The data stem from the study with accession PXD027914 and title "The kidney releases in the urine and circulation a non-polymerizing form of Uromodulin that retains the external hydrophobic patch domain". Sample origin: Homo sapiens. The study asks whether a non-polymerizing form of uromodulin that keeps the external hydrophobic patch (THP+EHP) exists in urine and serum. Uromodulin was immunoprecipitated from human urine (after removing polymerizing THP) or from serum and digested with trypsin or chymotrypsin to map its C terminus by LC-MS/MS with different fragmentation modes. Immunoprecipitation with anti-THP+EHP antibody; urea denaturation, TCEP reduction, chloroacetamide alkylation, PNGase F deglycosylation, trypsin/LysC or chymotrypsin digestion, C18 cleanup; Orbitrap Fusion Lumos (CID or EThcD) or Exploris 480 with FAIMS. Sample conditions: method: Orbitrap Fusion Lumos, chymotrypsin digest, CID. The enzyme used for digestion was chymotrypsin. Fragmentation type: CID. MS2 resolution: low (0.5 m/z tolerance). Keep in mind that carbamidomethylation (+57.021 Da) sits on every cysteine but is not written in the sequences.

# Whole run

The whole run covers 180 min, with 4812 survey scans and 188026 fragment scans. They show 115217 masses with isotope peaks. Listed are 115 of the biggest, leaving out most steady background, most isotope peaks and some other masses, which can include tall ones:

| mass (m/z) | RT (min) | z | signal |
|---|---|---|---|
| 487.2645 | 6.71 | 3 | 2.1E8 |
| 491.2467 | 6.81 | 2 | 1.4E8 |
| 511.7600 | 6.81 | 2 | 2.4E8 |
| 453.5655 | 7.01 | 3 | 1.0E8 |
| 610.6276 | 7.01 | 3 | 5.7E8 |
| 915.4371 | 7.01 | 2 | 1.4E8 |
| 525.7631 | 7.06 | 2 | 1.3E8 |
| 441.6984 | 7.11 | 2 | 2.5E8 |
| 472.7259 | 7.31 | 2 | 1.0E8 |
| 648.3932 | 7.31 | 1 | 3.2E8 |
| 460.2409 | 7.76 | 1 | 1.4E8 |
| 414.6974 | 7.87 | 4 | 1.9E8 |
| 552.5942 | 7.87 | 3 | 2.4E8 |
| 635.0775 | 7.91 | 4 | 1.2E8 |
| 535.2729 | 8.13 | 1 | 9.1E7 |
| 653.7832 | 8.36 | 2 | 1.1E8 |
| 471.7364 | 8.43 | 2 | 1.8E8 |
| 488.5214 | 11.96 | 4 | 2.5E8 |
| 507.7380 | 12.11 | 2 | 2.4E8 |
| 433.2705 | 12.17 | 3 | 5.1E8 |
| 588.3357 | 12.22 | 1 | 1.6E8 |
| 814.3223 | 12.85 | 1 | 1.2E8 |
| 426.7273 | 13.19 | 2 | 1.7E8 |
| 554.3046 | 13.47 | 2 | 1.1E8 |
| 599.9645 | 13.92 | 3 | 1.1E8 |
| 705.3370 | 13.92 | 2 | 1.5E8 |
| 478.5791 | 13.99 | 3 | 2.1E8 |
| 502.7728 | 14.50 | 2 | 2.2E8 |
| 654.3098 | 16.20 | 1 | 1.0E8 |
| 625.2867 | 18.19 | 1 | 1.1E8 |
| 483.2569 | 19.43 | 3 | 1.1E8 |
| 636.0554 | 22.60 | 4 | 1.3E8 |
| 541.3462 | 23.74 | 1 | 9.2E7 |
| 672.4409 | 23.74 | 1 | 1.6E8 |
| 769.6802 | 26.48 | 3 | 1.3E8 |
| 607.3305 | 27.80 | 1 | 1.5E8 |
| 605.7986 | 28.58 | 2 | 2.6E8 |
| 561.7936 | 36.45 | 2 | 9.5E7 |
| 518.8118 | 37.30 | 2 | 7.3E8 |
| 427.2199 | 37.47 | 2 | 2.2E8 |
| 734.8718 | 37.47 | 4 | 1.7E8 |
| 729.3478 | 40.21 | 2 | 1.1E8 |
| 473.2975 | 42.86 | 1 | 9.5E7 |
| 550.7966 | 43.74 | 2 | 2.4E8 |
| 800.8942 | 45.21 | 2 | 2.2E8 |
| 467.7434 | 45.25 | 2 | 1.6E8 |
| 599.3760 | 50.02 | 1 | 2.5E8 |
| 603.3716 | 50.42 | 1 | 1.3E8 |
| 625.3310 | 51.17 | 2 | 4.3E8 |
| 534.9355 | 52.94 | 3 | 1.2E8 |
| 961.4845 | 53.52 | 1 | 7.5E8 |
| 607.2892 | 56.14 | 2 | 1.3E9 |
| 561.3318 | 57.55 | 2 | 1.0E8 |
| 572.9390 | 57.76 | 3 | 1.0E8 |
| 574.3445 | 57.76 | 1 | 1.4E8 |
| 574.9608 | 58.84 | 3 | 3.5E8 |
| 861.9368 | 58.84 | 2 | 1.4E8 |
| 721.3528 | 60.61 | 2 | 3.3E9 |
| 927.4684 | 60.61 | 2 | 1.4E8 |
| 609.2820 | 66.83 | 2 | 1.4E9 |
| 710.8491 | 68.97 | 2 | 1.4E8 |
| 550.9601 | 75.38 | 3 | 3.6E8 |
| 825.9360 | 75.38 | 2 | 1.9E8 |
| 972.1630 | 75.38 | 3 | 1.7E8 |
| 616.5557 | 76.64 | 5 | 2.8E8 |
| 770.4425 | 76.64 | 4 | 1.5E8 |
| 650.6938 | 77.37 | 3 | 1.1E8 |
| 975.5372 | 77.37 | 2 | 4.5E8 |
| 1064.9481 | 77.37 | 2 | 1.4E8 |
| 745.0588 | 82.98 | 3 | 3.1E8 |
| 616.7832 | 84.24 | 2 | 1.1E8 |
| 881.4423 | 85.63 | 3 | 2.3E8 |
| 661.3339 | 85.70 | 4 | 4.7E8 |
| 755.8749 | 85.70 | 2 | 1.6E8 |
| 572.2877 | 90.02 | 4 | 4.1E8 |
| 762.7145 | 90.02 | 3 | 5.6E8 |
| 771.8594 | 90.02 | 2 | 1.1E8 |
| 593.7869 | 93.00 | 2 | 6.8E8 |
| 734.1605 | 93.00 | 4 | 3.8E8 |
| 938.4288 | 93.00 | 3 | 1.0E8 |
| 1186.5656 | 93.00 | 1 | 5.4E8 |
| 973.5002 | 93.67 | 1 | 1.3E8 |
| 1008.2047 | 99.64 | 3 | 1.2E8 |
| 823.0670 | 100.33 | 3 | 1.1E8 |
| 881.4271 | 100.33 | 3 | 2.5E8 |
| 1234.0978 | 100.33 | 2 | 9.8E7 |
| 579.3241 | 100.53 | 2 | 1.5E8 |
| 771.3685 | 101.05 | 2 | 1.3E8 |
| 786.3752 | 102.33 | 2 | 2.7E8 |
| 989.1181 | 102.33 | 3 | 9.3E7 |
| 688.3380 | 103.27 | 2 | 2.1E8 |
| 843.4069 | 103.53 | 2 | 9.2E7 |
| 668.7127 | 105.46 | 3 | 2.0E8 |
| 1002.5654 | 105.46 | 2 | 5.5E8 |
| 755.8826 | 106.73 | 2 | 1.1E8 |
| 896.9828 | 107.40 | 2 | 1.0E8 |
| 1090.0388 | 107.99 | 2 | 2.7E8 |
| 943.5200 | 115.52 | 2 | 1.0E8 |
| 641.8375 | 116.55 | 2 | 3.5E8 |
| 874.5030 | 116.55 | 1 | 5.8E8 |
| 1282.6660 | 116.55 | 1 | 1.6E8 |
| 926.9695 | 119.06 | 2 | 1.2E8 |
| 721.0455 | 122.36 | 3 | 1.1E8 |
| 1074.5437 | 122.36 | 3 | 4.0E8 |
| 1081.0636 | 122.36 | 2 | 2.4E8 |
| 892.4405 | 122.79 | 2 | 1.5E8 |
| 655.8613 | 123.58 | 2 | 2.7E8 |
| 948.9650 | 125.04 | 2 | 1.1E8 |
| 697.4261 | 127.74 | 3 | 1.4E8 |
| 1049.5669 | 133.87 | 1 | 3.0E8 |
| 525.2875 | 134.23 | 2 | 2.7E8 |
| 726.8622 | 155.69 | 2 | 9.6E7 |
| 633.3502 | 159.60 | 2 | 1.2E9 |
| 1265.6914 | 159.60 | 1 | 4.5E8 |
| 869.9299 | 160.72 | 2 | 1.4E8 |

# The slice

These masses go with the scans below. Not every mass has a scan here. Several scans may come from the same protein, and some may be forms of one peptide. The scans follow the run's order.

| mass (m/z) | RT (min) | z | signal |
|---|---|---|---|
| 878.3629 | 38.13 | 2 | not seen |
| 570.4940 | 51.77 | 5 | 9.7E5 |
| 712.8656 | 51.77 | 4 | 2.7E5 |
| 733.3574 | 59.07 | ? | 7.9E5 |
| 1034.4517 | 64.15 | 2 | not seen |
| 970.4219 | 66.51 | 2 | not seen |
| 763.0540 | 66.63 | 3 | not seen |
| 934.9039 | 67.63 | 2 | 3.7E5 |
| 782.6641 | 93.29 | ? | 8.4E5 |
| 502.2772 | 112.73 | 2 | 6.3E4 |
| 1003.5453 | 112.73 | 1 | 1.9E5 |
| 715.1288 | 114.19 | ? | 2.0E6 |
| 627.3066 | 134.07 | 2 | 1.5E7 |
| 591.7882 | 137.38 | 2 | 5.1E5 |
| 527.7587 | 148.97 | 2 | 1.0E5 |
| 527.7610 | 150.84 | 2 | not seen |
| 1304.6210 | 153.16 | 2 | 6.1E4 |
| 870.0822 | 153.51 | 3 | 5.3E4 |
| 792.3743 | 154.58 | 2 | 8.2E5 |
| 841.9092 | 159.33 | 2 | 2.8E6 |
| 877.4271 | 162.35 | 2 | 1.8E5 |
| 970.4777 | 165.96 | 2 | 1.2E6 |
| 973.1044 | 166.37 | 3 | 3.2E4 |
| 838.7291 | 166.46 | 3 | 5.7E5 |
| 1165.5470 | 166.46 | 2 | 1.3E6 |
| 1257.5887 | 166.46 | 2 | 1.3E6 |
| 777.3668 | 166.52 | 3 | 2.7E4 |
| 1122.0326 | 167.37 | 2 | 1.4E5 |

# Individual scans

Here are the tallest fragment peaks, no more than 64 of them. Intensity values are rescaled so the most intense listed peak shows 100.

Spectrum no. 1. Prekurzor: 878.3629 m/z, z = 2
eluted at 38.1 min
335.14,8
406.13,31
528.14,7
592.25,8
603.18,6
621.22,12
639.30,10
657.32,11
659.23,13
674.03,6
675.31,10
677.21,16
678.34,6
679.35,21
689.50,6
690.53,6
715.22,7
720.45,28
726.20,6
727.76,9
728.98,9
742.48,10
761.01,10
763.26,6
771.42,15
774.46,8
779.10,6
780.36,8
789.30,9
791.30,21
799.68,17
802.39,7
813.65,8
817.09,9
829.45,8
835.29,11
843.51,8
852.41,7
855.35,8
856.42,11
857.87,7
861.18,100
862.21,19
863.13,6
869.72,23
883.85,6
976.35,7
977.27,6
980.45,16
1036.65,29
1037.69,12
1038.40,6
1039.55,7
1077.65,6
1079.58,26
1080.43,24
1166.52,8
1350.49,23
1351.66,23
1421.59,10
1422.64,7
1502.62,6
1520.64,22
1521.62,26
Annotated peaks: y3 335.14; y4 406.13; y6 592.25; b6-H2O 659.23; b6 677.21; b6 isotope 678.34; y7 679.35; b7 774.46; y8 780.36; b8 861.18; b8 isotope 862.21; b9 976.35; y11 1079.58; y12 1166.52; b13 1350.49; b13 isotope 1351.66; b14 1421.59; b14 isotope 1422.64; b15-H2O 1502.62; b15 1520.64; b15 isotope 1521.62
Best hit: VSCENSPSDTSSVAVGC
Reliability: confident
From: Immunoglobulin heavy constant mu (IGHM, P01871)

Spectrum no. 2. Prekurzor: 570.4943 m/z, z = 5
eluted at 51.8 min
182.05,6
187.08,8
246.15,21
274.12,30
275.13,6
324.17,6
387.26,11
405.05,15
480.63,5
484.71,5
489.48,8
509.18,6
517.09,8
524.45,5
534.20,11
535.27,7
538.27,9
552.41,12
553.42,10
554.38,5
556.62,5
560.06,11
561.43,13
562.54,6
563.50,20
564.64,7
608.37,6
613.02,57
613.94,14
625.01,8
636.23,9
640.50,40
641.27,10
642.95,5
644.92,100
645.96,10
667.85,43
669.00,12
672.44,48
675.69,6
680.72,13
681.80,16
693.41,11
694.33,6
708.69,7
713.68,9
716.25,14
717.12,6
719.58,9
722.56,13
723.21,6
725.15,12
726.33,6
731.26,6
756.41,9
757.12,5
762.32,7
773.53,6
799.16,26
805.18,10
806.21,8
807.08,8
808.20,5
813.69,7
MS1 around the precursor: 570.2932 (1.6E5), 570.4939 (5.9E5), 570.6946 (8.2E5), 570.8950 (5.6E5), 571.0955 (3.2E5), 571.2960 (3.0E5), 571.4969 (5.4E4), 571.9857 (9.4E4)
Annotated peaks: y1 182.05; a2 246.15; b2 274.12; b6++ 405.05; y15+++ 538.27; y6 or b5 693.41
Best hit: SWKYKN(deam)NSDISSTRGFPSVLRGGKY
Reliability: possible
Close rivals: SWKYKNN(deam)SDISSTRGFPSVLRGGKY (unlikely)
The doubt is over which residue is modified.
From: Immunoglobulin heavy constant mu (IGHM, P01871), if the peptide is right

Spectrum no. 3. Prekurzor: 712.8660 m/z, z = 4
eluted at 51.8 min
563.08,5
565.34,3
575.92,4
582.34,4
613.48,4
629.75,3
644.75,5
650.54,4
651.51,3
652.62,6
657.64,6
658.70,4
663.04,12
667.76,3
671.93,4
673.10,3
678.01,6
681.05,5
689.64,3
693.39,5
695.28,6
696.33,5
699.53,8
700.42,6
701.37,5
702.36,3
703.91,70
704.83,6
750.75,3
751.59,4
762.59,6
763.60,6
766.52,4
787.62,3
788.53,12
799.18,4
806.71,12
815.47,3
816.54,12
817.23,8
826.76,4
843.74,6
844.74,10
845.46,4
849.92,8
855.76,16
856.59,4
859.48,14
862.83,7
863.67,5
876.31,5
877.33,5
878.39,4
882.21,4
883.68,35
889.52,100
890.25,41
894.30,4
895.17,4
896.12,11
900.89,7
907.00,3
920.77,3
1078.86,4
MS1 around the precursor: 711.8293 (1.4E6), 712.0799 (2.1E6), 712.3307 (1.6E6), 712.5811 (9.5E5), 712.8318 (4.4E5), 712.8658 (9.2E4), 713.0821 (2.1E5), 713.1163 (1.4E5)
Annotated peaks: b4 565.34; b11++ 663.04; y15++ 806.71; y22+++ 816.54; y23+++ 859.48; b24+++ 890.25
Best hit: SWKYKN(deam)NSDISSTRGFPSVLRGGKY
Reliability: possible
Close rivals: SWKYKNN(deam)SDISSTRGFPSVLRGGKY (unlikely)
The doubt is over which residue is modified.
From: Immunoglobulin heavy constant mu (IGHM, P01871)

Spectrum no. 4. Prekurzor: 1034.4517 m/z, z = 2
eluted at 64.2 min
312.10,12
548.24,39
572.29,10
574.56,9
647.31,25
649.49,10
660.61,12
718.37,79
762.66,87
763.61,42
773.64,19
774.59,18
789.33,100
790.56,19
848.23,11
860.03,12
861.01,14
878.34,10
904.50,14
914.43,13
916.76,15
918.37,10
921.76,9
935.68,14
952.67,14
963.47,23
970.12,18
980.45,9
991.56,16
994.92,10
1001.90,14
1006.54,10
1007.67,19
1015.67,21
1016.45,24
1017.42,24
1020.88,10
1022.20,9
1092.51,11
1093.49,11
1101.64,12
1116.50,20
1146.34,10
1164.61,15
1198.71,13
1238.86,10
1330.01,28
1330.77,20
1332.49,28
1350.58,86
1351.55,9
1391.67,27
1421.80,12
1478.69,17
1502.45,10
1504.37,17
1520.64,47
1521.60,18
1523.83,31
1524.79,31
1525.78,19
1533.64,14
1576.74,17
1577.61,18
Relative to scan 1, this peptide measures about 312.18 Da heavier. Shared peaks include scan 1's b13 and b15. Moved by the same mass: that scan's y3 to 647.31 (y6 here), y4 to 718.37 (y7 here), y6 to 904.50 (y9 here), y7 to 991.56 (y10 here), y8 to 1092.51 (y11 here).
Annotated peaks: y5 548.24; b5-H2O 572.29; y6 647.31; y7 718.37; y9 904.50; y10 991.56; y11 1092.51; b11-H2O 1146.34; b13-H2O 1332.49; b13 1350.58; b13 isotope 1351.55; y14 1391.67; y15 1478.69; b15 1520.64; b15 isotope 1521.60; b16 1577.61
Best hit: VSCENSPSDTSSVAVGCLAQ
Reliability: confident
From: Immunoglobulin heavy constant mu (IGHM, P01871)

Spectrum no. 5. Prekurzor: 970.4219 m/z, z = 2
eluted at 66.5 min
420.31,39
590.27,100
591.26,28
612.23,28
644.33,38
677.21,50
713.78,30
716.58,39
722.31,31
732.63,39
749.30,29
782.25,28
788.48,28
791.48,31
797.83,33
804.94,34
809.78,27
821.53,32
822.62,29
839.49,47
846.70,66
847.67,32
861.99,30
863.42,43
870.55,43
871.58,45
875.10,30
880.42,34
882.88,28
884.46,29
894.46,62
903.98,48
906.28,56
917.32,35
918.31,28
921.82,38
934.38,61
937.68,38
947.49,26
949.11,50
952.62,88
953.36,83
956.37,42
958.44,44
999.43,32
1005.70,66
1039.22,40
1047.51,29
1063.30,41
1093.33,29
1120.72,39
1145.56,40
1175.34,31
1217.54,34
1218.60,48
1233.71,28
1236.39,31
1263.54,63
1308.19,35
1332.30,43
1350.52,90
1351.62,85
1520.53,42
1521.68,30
Annotated peaks: none
Best hit: unidentified

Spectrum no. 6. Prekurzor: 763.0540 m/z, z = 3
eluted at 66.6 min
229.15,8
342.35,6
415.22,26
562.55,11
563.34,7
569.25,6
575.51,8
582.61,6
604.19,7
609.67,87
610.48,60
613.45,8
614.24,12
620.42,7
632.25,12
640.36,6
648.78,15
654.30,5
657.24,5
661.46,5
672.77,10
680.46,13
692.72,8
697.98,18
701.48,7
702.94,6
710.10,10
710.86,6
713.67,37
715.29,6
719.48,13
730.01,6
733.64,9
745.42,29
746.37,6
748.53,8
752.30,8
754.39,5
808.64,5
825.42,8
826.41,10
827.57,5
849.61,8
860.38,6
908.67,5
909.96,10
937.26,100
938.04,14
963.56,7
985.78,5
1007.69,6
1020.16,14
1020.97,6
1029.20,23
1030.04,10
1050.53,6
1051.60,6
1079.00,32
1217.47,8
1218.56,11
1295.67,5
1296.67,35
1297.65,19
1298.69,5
Annotated peaks: y4 415.22; y5 or b9++ 562.55; y11++ 582.61; b19+++ 719.48; b16++ 937.26; y9 963.56; b17++ 985.78; y18++ 1007.69; b18-H2O++ 1020.16; b18++ 1029.20; y10 1050.53; b19++ 1079.00
Best hit: SWKYKN(deam)NSDISSTRGFPSVL
Reliability: possible
Close rivals: SWKYKNN(deam)SDISSTRGFPSVL (unlikely)
The doubt is over which residue is modified.
From: Immunoglobulin heavy constant mu (IGHM, P01871)

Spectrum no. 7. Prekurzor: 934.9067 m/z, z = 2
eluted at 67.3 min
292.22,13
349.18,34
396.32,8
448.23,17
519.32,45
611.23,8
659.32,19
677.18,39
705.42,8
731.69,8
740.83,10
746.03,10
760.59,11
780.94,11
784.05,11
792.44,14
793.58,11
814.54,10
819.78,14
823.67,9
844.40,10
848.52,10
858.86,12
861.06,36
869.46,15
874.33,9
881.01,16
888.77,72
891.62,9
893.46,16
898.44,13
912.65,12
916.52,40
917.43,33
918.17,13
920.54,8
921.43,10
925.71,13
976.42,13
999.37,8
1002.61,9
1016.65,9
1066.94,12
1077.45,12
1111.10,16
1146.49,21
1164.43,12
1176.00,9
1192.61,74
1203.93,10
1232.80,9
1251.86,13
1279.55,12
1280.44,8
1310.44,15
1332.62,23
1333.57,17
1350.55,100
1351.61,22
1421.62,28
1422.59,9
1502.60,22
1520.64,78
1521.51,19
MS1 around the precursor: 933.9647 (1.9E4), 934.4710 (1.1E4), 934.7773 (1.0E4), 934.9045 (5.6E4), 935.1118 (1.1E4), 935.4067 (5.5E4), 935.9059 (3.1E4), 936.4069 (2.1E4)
Compared with scan 1, the neutral mass is about 113.09 Da heavier. The peaks in common include that scan's b6, b9, b13, b14 and b15. Moved by the same mass: that scan's y3 to 448.23 (y4 here), y4 to 519.32 (y5 here), y6 to 705.42 (y7 here), y7 to 792.44 (y8 here), y8 to 893.46 (y9 here).
Annotated peaks: y2 292.22; y3 349.18; y4 448.23; y5 519.32; b6-H2O 659.32; b6 677.18; y7 705.42; y8 792.44; b8-NH3 844.40; y9 893.46; b9 976.42; b10 1077.45; b11-H2O 1146.49; b11 1164.43; y12 1192.61; y13 1279.55; y13 isotope 1280.44; b13-H2O 1332.62; b13 1350.55; b13 isotope 1351.61; b14 1421.62; b14 isotope 1422.59; b15-H2O 1502.60; b15 1520.64; b15 isotope 1521.51
Best hit: VSCENSPSDTSSVAVGCL
Reliability: confident
From: Immunoglobulin heavy constant mu (IGHM, P01871)

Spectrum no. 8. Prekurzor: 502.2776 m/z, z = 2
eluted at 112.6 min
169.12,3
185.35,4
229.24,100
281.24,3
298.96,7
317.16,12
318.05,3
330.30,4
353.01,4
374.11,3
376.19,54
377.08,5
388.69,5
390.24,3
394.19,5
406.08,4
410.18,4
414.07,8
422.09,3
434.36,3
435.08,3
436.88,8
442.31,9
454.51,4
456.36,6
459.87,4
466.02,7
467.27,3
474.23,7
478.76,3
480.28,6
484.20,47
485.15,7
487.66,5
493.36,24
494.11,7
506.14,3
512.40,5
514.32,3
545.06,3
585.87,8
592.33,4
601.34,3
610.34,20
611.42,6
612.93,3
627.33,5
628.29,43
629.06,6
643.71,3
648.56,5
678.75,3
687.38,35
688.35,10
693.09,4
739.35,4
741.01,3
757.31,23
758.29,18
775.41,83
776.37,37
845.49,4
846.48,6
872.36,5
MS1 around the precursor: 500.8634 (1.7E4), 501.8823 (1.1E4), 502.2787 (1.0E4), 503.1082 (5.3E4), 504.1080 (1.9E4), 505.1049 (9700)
Annotated peaks: y2 229.24; b4 317.16; y3 376.19; y3 isotope 377.08; prec-H2O++ 493.36; b7-H2O 610.34; b7-H2O isotope 611.42; b7 628.29; y6 687.38; y6 isotope 688.35; b8-H2O 757.31; b8 775.41; b8 isotope 776.37; y8 845.49; b9 872.36
Best hit: SASAPTLFPL
Reliability: confident
From: Immunoglobulin heavy constant mu (IGHM, P01871) (or a close relative)

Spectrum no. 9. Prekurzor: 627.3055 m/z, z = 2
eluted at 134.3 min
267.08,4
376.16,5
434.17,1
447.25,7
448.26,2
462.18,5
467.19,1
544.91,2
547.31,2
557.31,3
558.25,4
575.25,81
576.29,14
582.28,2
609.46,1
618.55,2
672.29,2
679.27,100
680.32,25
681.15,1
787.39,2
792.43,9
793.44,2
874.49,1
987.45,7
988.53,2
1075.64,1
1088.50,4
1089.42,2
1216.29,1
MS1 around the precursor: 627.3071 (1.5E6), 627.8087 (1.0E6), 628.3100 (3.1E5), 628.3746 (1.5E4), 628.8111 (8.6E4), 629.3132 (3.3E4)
Annotated peaks: y2 267.08; b4 462.18; y4 467.19; a5 547.31; b5-H2O 557.31; b5-NH3 558.25; b5 575.25; b5 isotope 576.29; y5 582.28; b6 672.29; y6 679.27; y6 isotope 680.32; b7 787.39; y7 792.43; y7 isotope 793.44; b9 987.45; b9 isotope 988.53; b10 1088.50; b10 isotope 1089.42
Best hit: AQDFLPDSITF
Reliability: confident
From: Immunoglobulin heavy constant mu (IGHM, P01871) (or a close relative)

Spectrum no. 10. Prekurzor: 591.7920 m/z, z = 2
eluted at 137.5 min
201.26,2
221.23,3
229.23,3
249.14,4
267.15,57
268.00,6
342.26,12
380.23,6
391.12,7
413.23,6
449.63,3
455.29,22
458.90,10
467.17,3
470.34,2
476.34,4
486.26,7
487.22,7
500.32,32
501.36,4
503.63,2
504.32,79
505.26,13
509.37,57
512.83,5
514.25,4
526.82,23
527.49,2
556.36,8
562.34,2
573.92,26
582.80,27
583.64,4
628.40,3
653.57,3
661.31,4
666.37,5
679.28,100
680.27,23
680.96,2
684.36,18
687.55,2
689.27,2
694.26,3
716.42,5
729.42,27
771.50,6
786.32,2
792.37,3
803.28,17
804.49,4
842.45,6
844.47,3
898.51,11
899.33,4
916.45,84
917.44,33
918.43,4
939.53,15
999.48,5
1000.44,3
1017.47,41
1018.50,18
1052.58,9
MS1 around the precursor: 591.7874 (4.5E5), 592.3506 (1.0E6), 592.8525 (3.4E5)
Relative to scan 9, this peptide measures about 71.03 Da lighter. Recurring here: scan 9's y2, y4, y6 and y7. Moved by the same mass: that scan's b4 to 391.12 (b3 here), b5 to 504.32 (b4 here), b7 to 716.42 (b6 here), b9 to 916.45 (b8 here), b10 to 1017.47 (b9 here).
Annotated peaks: y2-H2O 249.14; y2 267.15; y3 380.23; b3 391.12; y4 467.17; a4 476.34; b4-H2O 486.26; b4 504.32; b4 isotope 505.26; prec-H2O++ 582.80; y6-H2O 661.31; y6 679.28; y6 isotope 680.27; b6 716.42; b7-NH3 786.32; y7 792.37; b7 803.28; b8-H2O 898.51; b8 916.45; b8 isotope 917.44; y8 939.53; b9-H2O 999.48; b9 1017.47; b9 isotope 1018.50
Best hit: QDFLPDSITF
Reliability: probable
From: Immunoglobulin heavy constant mu (IGHM, P01871) (or a close relative)

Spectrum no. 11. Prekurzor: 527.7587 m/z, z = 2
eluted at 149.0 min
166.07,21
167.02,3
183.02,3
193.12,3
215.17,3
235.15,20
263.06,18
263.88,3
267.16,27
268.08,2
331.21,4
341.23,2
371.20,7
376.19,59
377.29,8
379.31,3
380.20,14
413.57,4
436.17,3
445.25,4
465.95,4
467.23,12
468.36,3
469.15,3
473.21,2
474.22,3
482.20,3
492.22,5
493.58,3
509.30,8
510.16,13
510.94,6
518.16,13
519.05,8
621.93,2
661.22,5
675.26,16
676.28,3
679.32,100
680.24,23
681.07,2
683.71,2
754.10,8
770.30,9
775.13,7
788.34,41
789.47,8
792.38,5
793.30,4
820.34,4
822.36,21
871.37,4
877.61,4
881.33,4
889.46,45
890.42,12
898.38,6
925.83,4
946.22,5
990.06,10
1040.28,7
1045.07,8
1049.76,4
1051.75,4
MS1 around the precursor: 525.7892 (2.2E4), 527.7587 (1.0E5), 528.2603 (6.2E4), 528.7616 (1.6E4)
Relative to scan 10, this peptide measures about 128.07 Da lighter. Shared peaks include scan 10's y2, y3, y4, y6 and y7. Shifted by that mass: scan 10's b3 to 263.06 (b2 here), b4 to 376.19 (b3 here), b7 to 675.26 (b6 here), b8 to 788.34 (b7 here), b9 to 889.46 (b8 here).
Annotated peaks: y1 166.07; a2 235.15; b2 263.06; y2 267.16; b3 376.19; b3 isotope 377.29; y3 380.20; a4 445.25; y4 467.23; y4 isotope 468.36; b4 473.21; y6-H2O 661.22; b6 675.26; b6 isotope 676.28; y6 679.32; y6 isotope 680.24; b7-H2O 770.30; b7 788.34; b7 isotope 789.47; y7 792.38; b8-H2O 871.37; b8 889.46; b8 isotope 890.42
Best hit: DFLPDSITF
Reliability: confident
From: Immunoglobulin heavy constant mu (IGHM, P01871) (or a close relative)

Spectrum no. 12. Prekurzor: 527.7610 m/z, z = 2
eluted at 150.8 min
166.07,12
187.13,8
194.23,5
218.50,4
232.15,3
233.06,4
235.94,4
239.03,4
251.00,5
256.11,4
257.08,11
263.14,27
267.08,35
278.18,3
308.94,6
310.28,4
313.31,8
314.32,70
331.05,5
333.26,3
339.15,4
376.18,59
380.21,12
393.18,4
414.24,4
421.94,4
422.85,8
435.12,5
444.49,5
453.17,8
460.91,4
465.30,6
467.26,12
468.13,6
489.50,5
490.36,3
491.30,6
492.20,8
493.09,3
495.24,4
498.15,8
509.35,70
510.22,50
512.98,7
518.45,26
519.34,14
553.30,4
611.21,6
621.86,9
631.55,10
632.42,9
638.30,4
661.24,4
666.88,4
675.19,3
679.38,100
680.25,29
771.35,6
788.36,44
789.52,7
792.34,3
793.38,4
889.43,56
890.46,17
Same precursor as scan 11, but 2 min later. Recurring here: that scan's b7, b8, y1, y2, y3, y4, y6 and y7.
Annotated peaks: y1 166.07; b2 263.14; y2 267.08; b3 376.18; y3 380.21; y4 467.26; y6-H2O 661.24; b6 675.19; y6 679.38; y6 isotope 680.25; b7 788.36; b7 isotope 789.52; y7 792.34; b8 889.43; b8 isotope 890.46
Best hit: DFLPDSITF
Reliability: confident
From: Immunoglobulin heavy constant mu (IGHM, P01871) (or a close relative)

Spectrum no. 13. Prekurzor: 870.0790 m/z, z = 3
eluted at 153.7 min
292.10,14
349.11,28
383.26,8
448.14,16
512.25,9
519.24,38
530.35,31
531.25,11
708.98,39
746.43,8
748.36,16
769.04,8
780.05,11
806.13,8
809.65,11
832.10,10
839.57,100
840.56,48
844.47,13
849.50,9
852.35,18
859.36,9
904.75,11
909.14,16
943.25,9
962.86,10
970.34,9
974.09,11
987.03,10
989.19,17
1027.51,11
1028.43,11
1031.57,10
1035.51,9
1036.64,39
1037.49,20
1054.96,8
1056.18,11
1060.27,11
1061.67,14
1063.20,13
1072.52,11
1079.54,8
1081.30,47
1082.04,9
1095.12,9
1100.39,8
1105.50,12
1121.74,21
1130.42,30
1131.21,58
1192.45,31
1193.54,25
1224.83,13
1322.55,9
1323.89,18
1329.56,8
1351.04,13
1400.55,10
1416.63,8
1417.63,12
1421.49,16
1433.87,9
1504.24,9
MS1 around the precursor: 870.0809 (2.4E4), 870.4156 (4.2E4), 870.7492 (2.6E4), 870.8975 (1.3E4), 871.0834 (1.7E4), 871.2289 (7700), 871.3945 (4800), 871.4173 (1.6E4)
Against scan 7, the neutral mass is about 739.42 Da heavier. Recurring here: that scan's y2, y3, y4, y5 and y12. Moved by the same mass: that scan's b6 to 1416.63 (b13 here).
Annotated peaks: y2 292.10; y3 349.11; b4 383.26; y4 448.14; b5-H2O 512.25; y5 519.24; b5 530.35; b5 isotope 531.25; b13++ 708.98; b14-H2O++ 748.36; b8 839.57; b8 isotope 840.56; b16-H2O++ 849.50; b17++ 909.14; b19-H2O++ 987.03; b20-H2O++ 1036.64; b21++ 1081.30; b22-H2O++ 1121.74; b22++ 1130.42; y12 1192.45; y12 isotope 1193.54; b12 1329.56; b13 1416.63
Best hit: APTLFPLVSCENSPSDTSSVAVGCL
Reliability: probable
From: Immunoglobulin heavy constant mu (IGHM, P01871)

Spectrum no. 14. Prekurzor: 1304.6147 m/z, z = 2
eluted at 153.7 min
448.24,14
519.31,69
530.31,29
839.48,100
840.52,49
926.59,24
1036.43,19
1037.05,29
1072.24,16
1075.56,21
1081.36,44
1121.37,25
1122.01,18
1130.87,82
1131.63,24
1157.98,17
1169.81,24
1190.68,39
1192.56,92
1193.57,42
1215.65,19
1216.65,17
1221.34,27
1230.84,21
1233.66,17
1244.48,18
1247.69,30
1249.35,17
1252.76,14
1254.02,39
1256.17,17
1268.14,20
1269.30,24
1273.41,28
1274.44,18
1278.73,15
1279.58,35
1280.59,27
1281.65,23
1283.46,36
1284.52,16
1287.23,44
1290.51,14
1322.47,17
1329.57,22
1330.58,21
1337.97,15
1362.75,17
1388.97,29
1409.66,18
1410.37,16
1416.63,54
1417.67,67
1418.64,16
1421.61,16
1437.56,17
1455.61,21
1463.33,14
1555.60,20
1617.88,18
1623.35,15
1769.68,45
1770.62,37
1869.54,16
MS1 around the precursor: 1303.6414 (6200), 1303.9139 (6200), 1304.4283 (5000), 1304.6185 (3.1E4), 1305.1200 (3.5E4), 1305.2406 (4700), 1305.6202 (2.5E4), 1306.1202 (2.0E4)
Same neutral mass as scan 13, in a different charge state and at about the same time. The peaks in common include scan 13's b5, b8, b12, b13, y4, y5 and y12.
Annotated peaks: y4 448.24; y5 519.31; b5 530.31; b8 839.48; b8 isotope 840.52; b9 926.59; y12 1192.56; y12 isotope 1193.57; b11 1215.65; b11 isotope 1216.65; y13 1279.58; y13 isotope 1280.59; b12 1329.57; b12 isotope 1330.58; b13 1416.63; y17 1769.68; y17 isotope 1770.62
Best hit: APTLFPLVSCENSPSDTSSVAVGCL
Reliability: probable
From: Immunoglobulin heavy constant mu (IGHM, P01871)

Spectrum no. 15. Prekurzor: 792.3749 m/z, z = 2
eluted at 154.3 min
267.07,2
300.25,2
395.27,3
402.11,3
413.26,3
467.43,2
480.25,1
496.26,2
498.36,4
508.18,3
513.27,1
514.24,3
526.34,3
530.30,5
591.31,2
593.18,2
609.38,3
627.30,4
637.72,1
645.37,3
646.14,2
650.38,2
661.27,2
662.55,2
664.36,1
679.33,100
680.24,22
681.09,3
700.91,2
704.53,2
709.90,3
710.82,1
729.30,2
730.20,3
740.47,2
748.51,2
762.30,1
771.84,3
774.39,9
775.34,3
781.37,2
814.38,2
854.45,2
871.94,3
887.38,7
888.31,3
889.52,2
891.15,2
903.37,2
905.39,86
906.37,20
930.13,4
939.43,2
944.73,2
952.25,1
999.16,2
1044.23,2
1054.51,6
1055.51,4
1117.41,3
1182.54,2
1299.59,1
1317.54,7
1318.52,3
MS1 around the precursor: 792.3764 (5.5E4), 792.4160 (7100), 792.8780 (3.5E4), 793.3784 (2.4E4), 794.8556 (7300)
Relative to scan 9, the neutral mass is about 330.14 Da heavier. The peaks in common include that scan's y2 and y6. Moved by the same mass: scan 9's b5 to 905.39 (b8 here), b7 to 1117.41 (b10 here), b9 to 1317.54 (b12 here).
Annotated peaks: y2 267.07; b4 402.11; b5 530.30; b6-H2O 627.30; b6 645.37; y6 679.33; y6 isotope 680.24; b7-H2O or y7-H2O 774.39; b8-H2O 887.38; b8 905.39; b8 isotope 906.37; y8 939.43; y9 1054.51; y9 isotope 1055.51; b10 1117.41; y10 1182.54; b12 1317.54; b12 isotope 1318.52
Best hit: GCLAQDFLPDSITF
Reliability: probable
From: Immunoglobulin heavy constant mu (IGHM, P01871) (or a close relative)

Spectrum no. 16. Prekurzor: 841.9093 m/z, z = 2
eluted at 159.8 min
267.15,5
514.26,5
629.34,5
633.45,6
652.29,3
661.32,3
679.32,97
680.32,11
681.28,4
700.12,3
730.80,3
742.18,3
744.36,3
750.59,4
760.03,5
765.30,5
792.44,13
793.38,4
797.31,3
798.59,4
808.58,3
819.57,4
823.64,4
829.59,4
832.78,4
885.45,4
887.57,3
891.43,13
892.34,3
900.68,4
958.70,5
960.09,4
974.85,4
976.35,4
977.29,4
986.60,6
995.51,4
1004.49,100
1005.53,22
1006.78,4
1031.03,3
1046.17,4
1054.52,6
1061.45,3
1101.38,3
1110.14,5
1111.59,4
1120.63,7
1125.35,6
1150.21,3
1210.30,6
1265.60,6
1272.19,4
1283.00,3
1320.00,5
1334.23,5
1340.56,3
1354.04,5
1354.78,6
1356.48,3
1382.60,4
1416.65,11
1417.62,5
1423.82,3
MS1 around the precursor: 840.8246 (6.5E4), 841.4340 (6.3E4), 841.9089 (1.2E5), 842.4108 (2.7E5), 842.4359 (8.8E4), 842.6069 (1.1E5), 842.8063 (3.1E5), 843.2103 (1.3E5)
Relative to scan 15, the neutral mass is about 99.07 Da heavier. The peaks in common include scan 15's y2, y6 and y9. Shifted by that mass: scan 15's b5 to 629.34 (b6 here), b6 to 744.36 (b7 here), b8 to 1004.49 (b9 here), b12 to 1416.65 (b13 here).
Annotated peaks: y2 267.15; b6 629.34; y6-H2O 661.32; y6 679.32; y6 isotope 680.32; b7 744.36; y7 792.44; y7 isotope 793.38; b8 891.43; b8 isotope 892.34; b9 1004.49; b9 isotope 1005.53; y9 1054.52; b13 1416.65; b13 isotope 1417.62
Best hit: VGCLAQDFLPDSITF
Reliability: probable
From: Immunoglobulin heavy constant mu (IGHM, P01871) (or a close relative)

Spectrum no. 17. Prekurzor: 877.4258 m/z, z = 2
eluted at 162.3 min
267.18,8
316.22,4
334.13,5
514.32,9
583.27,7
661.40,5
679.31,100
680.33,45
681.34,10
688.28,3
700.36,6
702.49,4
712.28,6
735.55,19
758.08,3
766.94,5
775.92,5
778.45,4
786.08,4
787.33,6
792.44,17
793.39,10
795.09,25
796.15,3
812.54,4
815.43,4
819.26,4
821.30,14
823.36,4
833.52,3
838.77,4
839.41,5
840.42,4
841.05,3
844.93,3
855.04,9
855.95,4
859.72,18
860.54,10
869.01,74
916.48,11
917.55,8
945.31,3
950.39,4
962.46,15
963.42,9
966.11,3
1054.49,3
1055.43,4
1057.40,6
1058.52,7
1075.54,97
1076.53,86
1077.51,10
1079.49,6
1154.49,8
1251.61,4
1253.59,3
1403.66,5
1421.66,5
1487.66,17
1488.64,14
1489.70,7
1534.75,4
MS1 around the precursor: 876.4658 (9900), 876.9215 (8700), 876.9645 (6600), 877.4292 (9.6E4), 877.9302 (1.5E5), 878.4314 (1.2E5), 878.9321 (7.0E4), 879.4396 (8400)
Against scan 16, this peptide measures about 71.03 Da heavier. The peaks in common include that scan's y2, y6, y7 and y9. Moved by the same mass: scan 16's b6 to 700.36 (b7 here), b7 to 815.43 (b8 here), b8 to 962.46 (b9 here), b9 to 1075.54 (b10 here), b13 to 1487.66 (b14 here).
Annotated peaks: y2 267.18; y6-H2O 661.40; y6 679.31; y6 isotope 680.33; b7 700.36; y7 792.44; y7 isotope 793.39; b8 815.43; b9 962.46; b9 isotope 963.42; y9 1054.49; b10-NH3 1058.52; b10 1075.54; b11-H2O 1154.49; y11 1253.59; b14 1487.66; b14 isotope 1488.64
Best hit: AVGCLAQDFLPDSITF
Reliability: probable
From: Immunoglobulin heavy constant mu (IGHM, P01871) (or a close relative)

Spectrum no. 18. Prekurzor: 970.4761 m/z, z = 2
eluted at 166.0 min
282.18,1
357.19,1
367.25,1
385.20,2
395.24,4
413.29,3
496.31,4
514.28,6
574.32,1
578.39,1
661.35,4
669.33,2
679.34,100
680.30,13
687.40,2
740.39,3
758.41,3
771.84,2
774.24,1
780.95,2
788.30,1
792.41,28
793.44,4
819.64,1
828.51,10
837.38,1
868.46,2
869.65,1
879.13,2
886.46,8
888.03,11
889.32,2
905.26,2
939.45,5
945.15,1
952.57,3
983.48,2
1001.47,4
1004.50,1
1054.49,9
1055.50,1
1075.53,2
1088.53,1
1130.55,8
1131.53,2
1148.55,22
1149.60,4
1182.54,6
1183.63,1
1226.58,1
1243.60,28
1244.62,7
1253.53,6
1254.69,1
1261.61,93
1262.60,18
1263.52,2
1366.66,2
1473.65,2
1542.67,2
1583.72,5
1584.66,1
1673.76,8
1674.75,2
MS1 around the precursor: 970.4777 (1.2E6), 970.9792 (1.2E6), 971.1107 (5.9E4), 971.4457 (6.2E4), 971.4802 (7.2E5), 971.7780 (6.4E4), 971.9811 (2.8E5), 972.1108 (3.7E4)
Against scan 17, the neutral mass is about 186.10 Da heavier. Recurring here: scan 17's y6, y7, y9 and y11. Shifted by that mass: that scan's b7 to 886.46 (b9 here), b8 to 1001.47 (b10 here), b9 to 1148.55 (b11 here), b10 to 1261.61 (b12 here), b14 to 1673.76 (b16 here).
Annotated peaks: b4 357.19; y6-H2O 661.35; b7-H2O 669.33; y6 679.34; y6 isotope 680.30; b7 687.40; b8-H2O 740.39; b8 758.41; y7 792.41; y7 isotope 793.44; b9-H2O 868.46; b9-H2O isotope 869.65; b9 886.46; y8 939.45; b10-H2O 983.48; b10 1001.47; y9 1054.49; y9 isotope 1055.50; b11-H2O 1130.55; b11 1148.55; b11 isotope 1149.60; y10 1182.54; y10 isotope 1183.63; b12-H2O 1243.60; y11 1253.53; y11 isotope 1254.69; b12 1261.61; b12 isotope 1262.60; y12 1366.66; b14 1473.65; b15-H2O 1542.67; y14 1583.72; y14 isotope 1584.66; b16 1673.76; b16 isotope 1674.75
Best hit: SVAVGCLAQDFLPDSITF
Reliability: confident
From: Immunoglobulin heavy constant mu (IGHM, P01871)

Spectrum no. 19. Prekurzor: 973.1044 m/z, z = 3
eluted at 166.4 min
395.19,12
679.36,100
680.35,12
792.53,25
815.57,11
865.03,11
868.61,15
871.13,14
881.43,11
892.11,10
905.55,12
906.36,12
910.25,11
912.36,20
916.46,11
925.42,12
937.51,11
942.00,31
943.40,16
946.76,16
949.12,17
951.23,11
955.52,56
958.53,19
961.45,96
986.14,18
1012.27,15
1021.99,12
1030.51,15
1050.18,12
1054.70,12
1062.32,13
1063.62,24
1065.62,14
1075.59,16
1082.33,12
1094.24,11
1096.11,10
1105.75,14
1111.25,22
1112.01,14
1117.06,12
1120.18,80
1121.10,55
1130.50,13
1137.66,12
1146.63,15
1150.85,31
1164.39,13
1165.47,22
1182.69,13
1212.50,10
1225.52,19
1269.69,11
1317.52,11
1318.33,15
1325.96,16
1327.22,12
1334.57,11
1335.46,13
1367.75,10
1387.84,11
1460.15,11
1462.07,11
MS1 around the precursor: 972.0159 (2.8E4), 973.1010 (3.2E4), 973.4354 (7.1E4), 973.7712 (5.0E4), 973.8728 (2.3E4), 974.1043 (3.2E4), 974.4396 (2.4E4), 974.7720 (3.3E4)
Compared with scan 18, this peptide measures about 977.35 Da heavier. Recurring here: scan 18's y6, y7 and y10. Moved by the same mass: that scan's b4 to 1334.57 (b13 here).
Annotated peaks: y6 679.36; y6 isotope 680.35; y7 792.53; b17++ 868.61; b9-NH3 or y18-H2O++ 961.45; y9 or b20-H2O++ 1054.70; b20++ 1063.62; b21++ 1120.18; b11 1164.39; y10 1182.69; b24++ 1269.69; b25++ 1325.96; b13 1334.57; b26-H2O++ 1367.75
Best hit: CENSPSDTSSVAVGCLAQDFLPDSITF
Reliability: probable
From: Immunoglobulin heavy constant mu (IGHM, P01871)

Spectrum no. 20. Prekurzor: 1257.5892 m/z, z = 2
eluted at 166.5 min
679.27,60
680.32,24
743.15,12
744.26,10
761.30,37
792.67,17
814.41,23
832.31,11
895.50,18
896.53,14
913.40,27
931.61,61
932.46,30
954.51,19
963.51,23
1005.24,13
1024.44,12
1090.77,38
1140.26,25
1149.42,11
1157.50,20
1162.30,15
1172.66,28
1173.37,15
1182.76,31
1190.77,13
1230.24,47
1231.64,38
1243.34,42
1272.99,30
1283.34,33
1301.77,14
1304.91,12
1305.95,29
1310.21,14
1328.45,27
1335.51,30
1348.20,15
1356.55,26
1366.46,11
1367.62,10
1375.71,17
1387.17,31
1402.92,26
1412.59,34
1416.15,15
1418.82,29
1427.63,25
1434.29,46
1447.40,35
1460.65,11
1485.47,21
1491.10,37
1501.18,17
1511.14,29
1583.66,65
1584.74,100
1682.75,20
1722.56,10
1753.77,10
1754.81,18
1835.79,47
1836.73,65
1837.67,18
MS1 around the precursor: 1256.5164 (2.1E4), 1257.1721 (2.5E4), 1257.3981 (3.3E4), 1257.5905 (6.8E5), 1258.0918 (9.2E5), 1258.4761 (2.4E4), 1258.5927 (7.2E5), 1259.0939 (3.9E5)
Relative to scan 18, the neutral mass is about 574.23 Da heavier. Recurring here: scan 18's y6 and y14. Moved by the same mass: that scan's b9 to 1460.65 (b15 here), b12 to 1835.79 (b18 here).
Annotated peaks: y6 679.27; y6 isotope 680.32; b8 761.30; b9-H2O 814.41; b9 832.31; b10-H2O 913.40; b15 1460.65; y14 1583.66; y15 1682.75; y16 1753.77; b18 1835.79; b18 isotope 1836.73
Best hit: SPSDTSSVAVGCLAQDFLPDSITF
Reliability: probable
Close rivals: PSSDTSSVAVGCLAQDFLPDSITF (unlikely)
These differ by one swap of neighbours.
From: Immunoglobulin heavy constant mu (IGHM, P01871)

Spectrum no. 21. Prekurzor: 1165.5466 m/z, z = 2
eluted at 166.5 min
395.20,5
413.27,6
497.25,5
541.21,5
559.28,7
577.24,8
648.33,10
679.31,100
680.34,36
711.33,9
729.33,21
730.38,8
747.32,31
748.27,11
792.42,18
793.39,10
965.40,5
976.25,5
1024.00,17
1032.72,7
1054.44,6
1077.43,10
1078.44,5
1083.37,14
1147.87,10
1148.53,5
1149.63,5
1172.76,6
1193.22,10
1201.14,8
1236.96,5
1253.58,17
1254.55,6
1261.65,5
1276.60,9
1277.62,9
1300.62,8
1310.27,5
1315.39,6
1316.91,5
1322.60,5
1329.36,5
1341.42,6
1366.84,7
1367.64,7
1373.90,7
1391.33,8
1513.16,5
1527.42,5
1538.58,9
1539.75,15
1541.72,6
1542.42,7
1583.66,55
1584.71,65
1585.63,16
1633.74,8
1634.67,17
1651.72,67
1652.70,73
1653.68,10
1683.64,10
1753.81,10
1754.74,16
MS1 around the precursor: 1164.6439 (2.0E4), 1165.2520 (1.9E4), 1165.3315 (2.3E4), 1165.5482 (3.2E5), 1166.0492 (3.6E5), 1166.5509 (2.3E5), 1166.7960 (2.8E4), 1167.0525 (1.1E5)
Against scan 20, this peptide measures about 184.09 Da lighter. The two peak together, so the shorter may have broken off the longer in the ion source. The peaks in common include scan 20's y6, y14 and y16. Moved by the same mass: scan 20's b8 to 577.24 (b6 here), b9 to 648.33 (b7 here), b15 to 1276.60 (b13 here), b18 to 1651.72 (b16 here).
Annotated peaks: b6-H2O 559.28; b6 577.24; b7 648.33; y6 679.31; y6 isotope 680.34; b8-H2O 729.33; b8-H2O isotope 730.38; b8 747.32; b8 isotope 748.27; y7 792.42; y7 isotope 793.39; y9 1054.44; b11 1077.43; b11 isotope 1078.44; b12 1148.53; y11 1253.58; y11 isotope 1254.55; b13 1276.60; b15 1538.58; y14 1583.66; y14 isotope 1584.71; b16-H2O 1633.74; b16-NH3 1634.67; b16 1651.72; b16 isotope 1652.70; y16 1753.81
Best hit: SDTSSVAVGCLAQDFLPDSITF
Reliability: probable
From: Immunoglobulin heavy constant mu (IGHM, P01871)

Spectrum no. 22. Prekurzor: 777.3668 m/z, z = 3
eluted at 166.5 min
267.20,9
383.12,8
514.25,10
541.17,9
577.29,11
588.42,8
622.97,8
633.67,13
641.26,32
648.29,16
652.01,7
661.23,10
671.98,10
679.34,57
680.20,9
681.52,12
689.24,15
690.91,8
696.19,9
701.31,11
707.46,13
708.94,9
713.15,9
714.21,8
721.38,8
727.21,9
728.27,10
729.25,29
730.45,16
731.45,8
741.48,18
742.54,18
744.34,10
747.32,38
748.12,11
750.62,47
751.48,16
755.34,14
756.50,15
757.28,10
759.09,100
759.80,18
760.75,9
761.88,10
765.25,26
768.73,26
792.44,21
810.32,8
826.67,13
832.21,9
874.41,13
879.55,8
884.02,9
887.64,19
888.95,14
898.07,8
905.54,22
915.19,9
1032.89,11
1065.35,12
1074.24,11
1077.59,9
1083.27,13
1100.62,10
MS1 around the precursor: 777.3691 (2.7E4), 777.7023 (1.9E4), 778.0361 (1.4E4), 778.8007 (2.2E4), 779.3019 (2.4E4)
Same neutral mass as scan 21, at another charge and at about the same time. Recurring here: scan 21's b6, b7, b8, b11, y6 and y7.
Annotated peaks: y2 267.20; b6 577.29; b7 648.29; y6 679.34; y6 isotope 680.20; b8-H2O 729.25; b8-H2O isotope 730.45; b8 747.32; y7 792.44; b16++ 826.67; b11 1077.59; b21++ 1083.27
Best hit: SDTSSVAVGCLAQDFLPDSITF
Reliability: probable
From: Immunoglobulin heavy constant mu (IGHM, P01871)

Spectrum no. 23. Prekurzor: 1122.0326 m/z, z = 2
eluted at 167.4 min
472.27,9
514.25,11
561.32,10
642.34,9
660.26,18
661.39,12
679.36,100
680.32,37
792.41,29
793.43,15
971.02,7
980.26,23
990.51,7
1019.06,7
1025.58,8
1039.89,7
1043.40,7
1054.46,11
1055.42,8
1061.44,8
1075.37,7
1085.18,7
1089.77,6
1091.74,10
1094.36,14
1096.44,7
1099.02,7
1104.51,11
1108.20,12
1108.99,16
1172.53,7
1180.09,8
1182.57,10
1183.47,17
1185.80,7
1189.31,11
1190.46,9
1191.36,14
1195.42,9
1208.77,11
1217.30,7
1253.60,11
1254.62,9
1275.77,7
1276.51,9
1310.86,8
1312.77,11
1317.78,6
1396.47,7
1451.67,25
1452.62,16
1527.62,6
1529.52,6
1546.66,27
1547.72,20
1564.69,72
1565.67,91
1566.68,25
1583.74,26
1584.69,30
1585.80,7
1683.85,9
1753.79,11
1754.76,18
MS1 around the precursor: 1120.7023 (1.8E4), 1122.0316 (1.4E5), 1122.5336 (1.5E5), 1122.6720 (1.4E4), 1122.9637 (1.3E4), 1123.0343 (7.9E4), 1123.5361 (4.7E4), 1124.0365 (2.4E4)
Compared with scan 22, this peptide measures about 87.03 Da lighter. The peaks in common include that scan's y6 and y7. Shifted by that mass: scan 22's b7 to 561.32 (b6 here), b8 to 660.26 (b7 here), b11 to 990.51 (b10 here).
Annotated peaks: b5-H2O 472.27; b6 561.32; b7-H2O 642.34; b7 660.26; y6 679.36; y6 isotope 680.32; y7 792.41; y7 isotope 793.43; b10 990.51; b11-H2O 1043.40; y9 1054.46; y9 isotope 1055.42; b11 1061.44; b12-NH3 1172.53; y10 1182.57; y11 1253.60; y11 isotope 1254.62; b14 1451.67; b14 isotope 1452.62; b15-H2O 1546.66; b15 1564.69; y14-H2O 1565.67; y14 1583.74; y14 isotope 1584.69; y16 1753.79
Best hit: DTSSVAVGCLAQDFLPDSITF
Reliability: probable
From: Immunoglobulin heavy constant mu (IGHM, P01871)

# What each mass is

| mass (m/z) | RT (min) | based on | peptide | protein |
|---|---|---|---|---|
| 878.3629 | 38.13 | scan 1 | VSCENSPSDTSSVAVGC | IGHM |
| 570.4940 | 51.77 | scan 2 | SWKYKN(deam)NSDISSTRGFPSVLRGGKY (only a guess) | IGHM, if the peptide is right |
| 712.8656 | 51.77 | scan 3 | SWKYKN(deam)NSDISSTRGFPSVLRGGKY (site uncertain) | IGHM |
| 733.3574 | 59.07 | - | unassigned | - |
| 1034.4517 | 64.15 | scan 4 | VSCENSPSDTSSVAVGCLAQ | IGHM |
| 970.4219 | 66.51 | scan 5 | unassigned | - |
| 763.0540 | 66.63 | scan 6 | SWKYKN(deam)NSDISSTRGFPSVL (site uncertain) | IGHM |
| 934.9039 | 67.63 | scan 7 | VSCENSPSDTSSVAVGCL | IGHM |
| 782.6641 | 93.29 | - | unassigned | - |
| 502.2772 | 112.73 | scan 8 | SASAPTLFPL | IGHM (or a close relative) |
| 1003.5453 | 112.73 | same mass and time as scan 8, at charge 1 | SASAPTLFPL | IGHM (or a close relative) |
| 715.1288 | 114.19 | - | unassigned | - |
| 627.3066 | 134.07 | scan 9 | AQDFLPDSITF | IGHM (or a close relative) |
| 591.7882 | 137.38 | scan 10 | QDFLPDSITF | IGHM (or a close relative) |
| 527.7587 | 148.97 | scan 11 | DFLPDSITF | IGHM (or a close relative) |
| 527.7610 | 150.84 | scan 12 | DFLPDSITF | IGHM (or a close relative) |
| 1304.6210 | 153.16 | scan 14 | APTLFPLVSCENSPSDTSSVAVGCL | IGHM |
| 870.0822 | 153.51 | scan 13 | APTLFPLVSCENSPSDTSSVAVGCL | IGHM |
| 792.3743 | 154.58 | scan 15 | GCLAQDFLPDSITF | IGHM (or a close relative) |
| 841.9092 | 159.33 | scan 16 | VGCLAQDFLPDSITF | IGHM (or a close relative) |
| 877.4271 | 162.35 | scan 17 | AVGCLAQDFLPDSITF | IGHM (or a close relative) |
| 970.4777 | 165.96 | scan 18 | SVAVGCLAQDFLPDSITF | IGHM |
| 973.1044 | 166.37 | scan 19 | CENSPSDTSSVAVGCLAQDFLPDSITF | IGHM |
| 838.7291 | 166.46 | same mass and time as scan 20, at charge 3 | SPSDTSSVAVGCLAQDFLPDSITF | IGHM |
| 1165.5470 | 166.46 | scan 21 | SDTSSVAVGCLAQDFLPDSITF | IGHM |
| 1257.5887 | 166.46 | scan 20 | SPSDTSSVAVGCLAQDFLPDSITF | IGHM |
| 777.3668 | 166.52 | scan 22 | SDTSSVAVGCLAQDFLPDSITF | IGHM |
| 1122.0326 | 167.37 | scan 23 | DTSSVAVGCLAQDFLPDSITF | IGHM |

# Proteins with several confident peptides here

- Scans 1, 3, 4, 6, 7, 8, 9, 10, 11, 12, 13, 14, 15, 16, 17, 18, 19, 20, 21, 22 and 23: 18 peptides of Immunoglobulin heavy constant mu (IGHM, P01871). These scans cover residues 2-65 of its 474 residues. 7 of the peptides could also come from a close relative. Scan 2 may belong here too.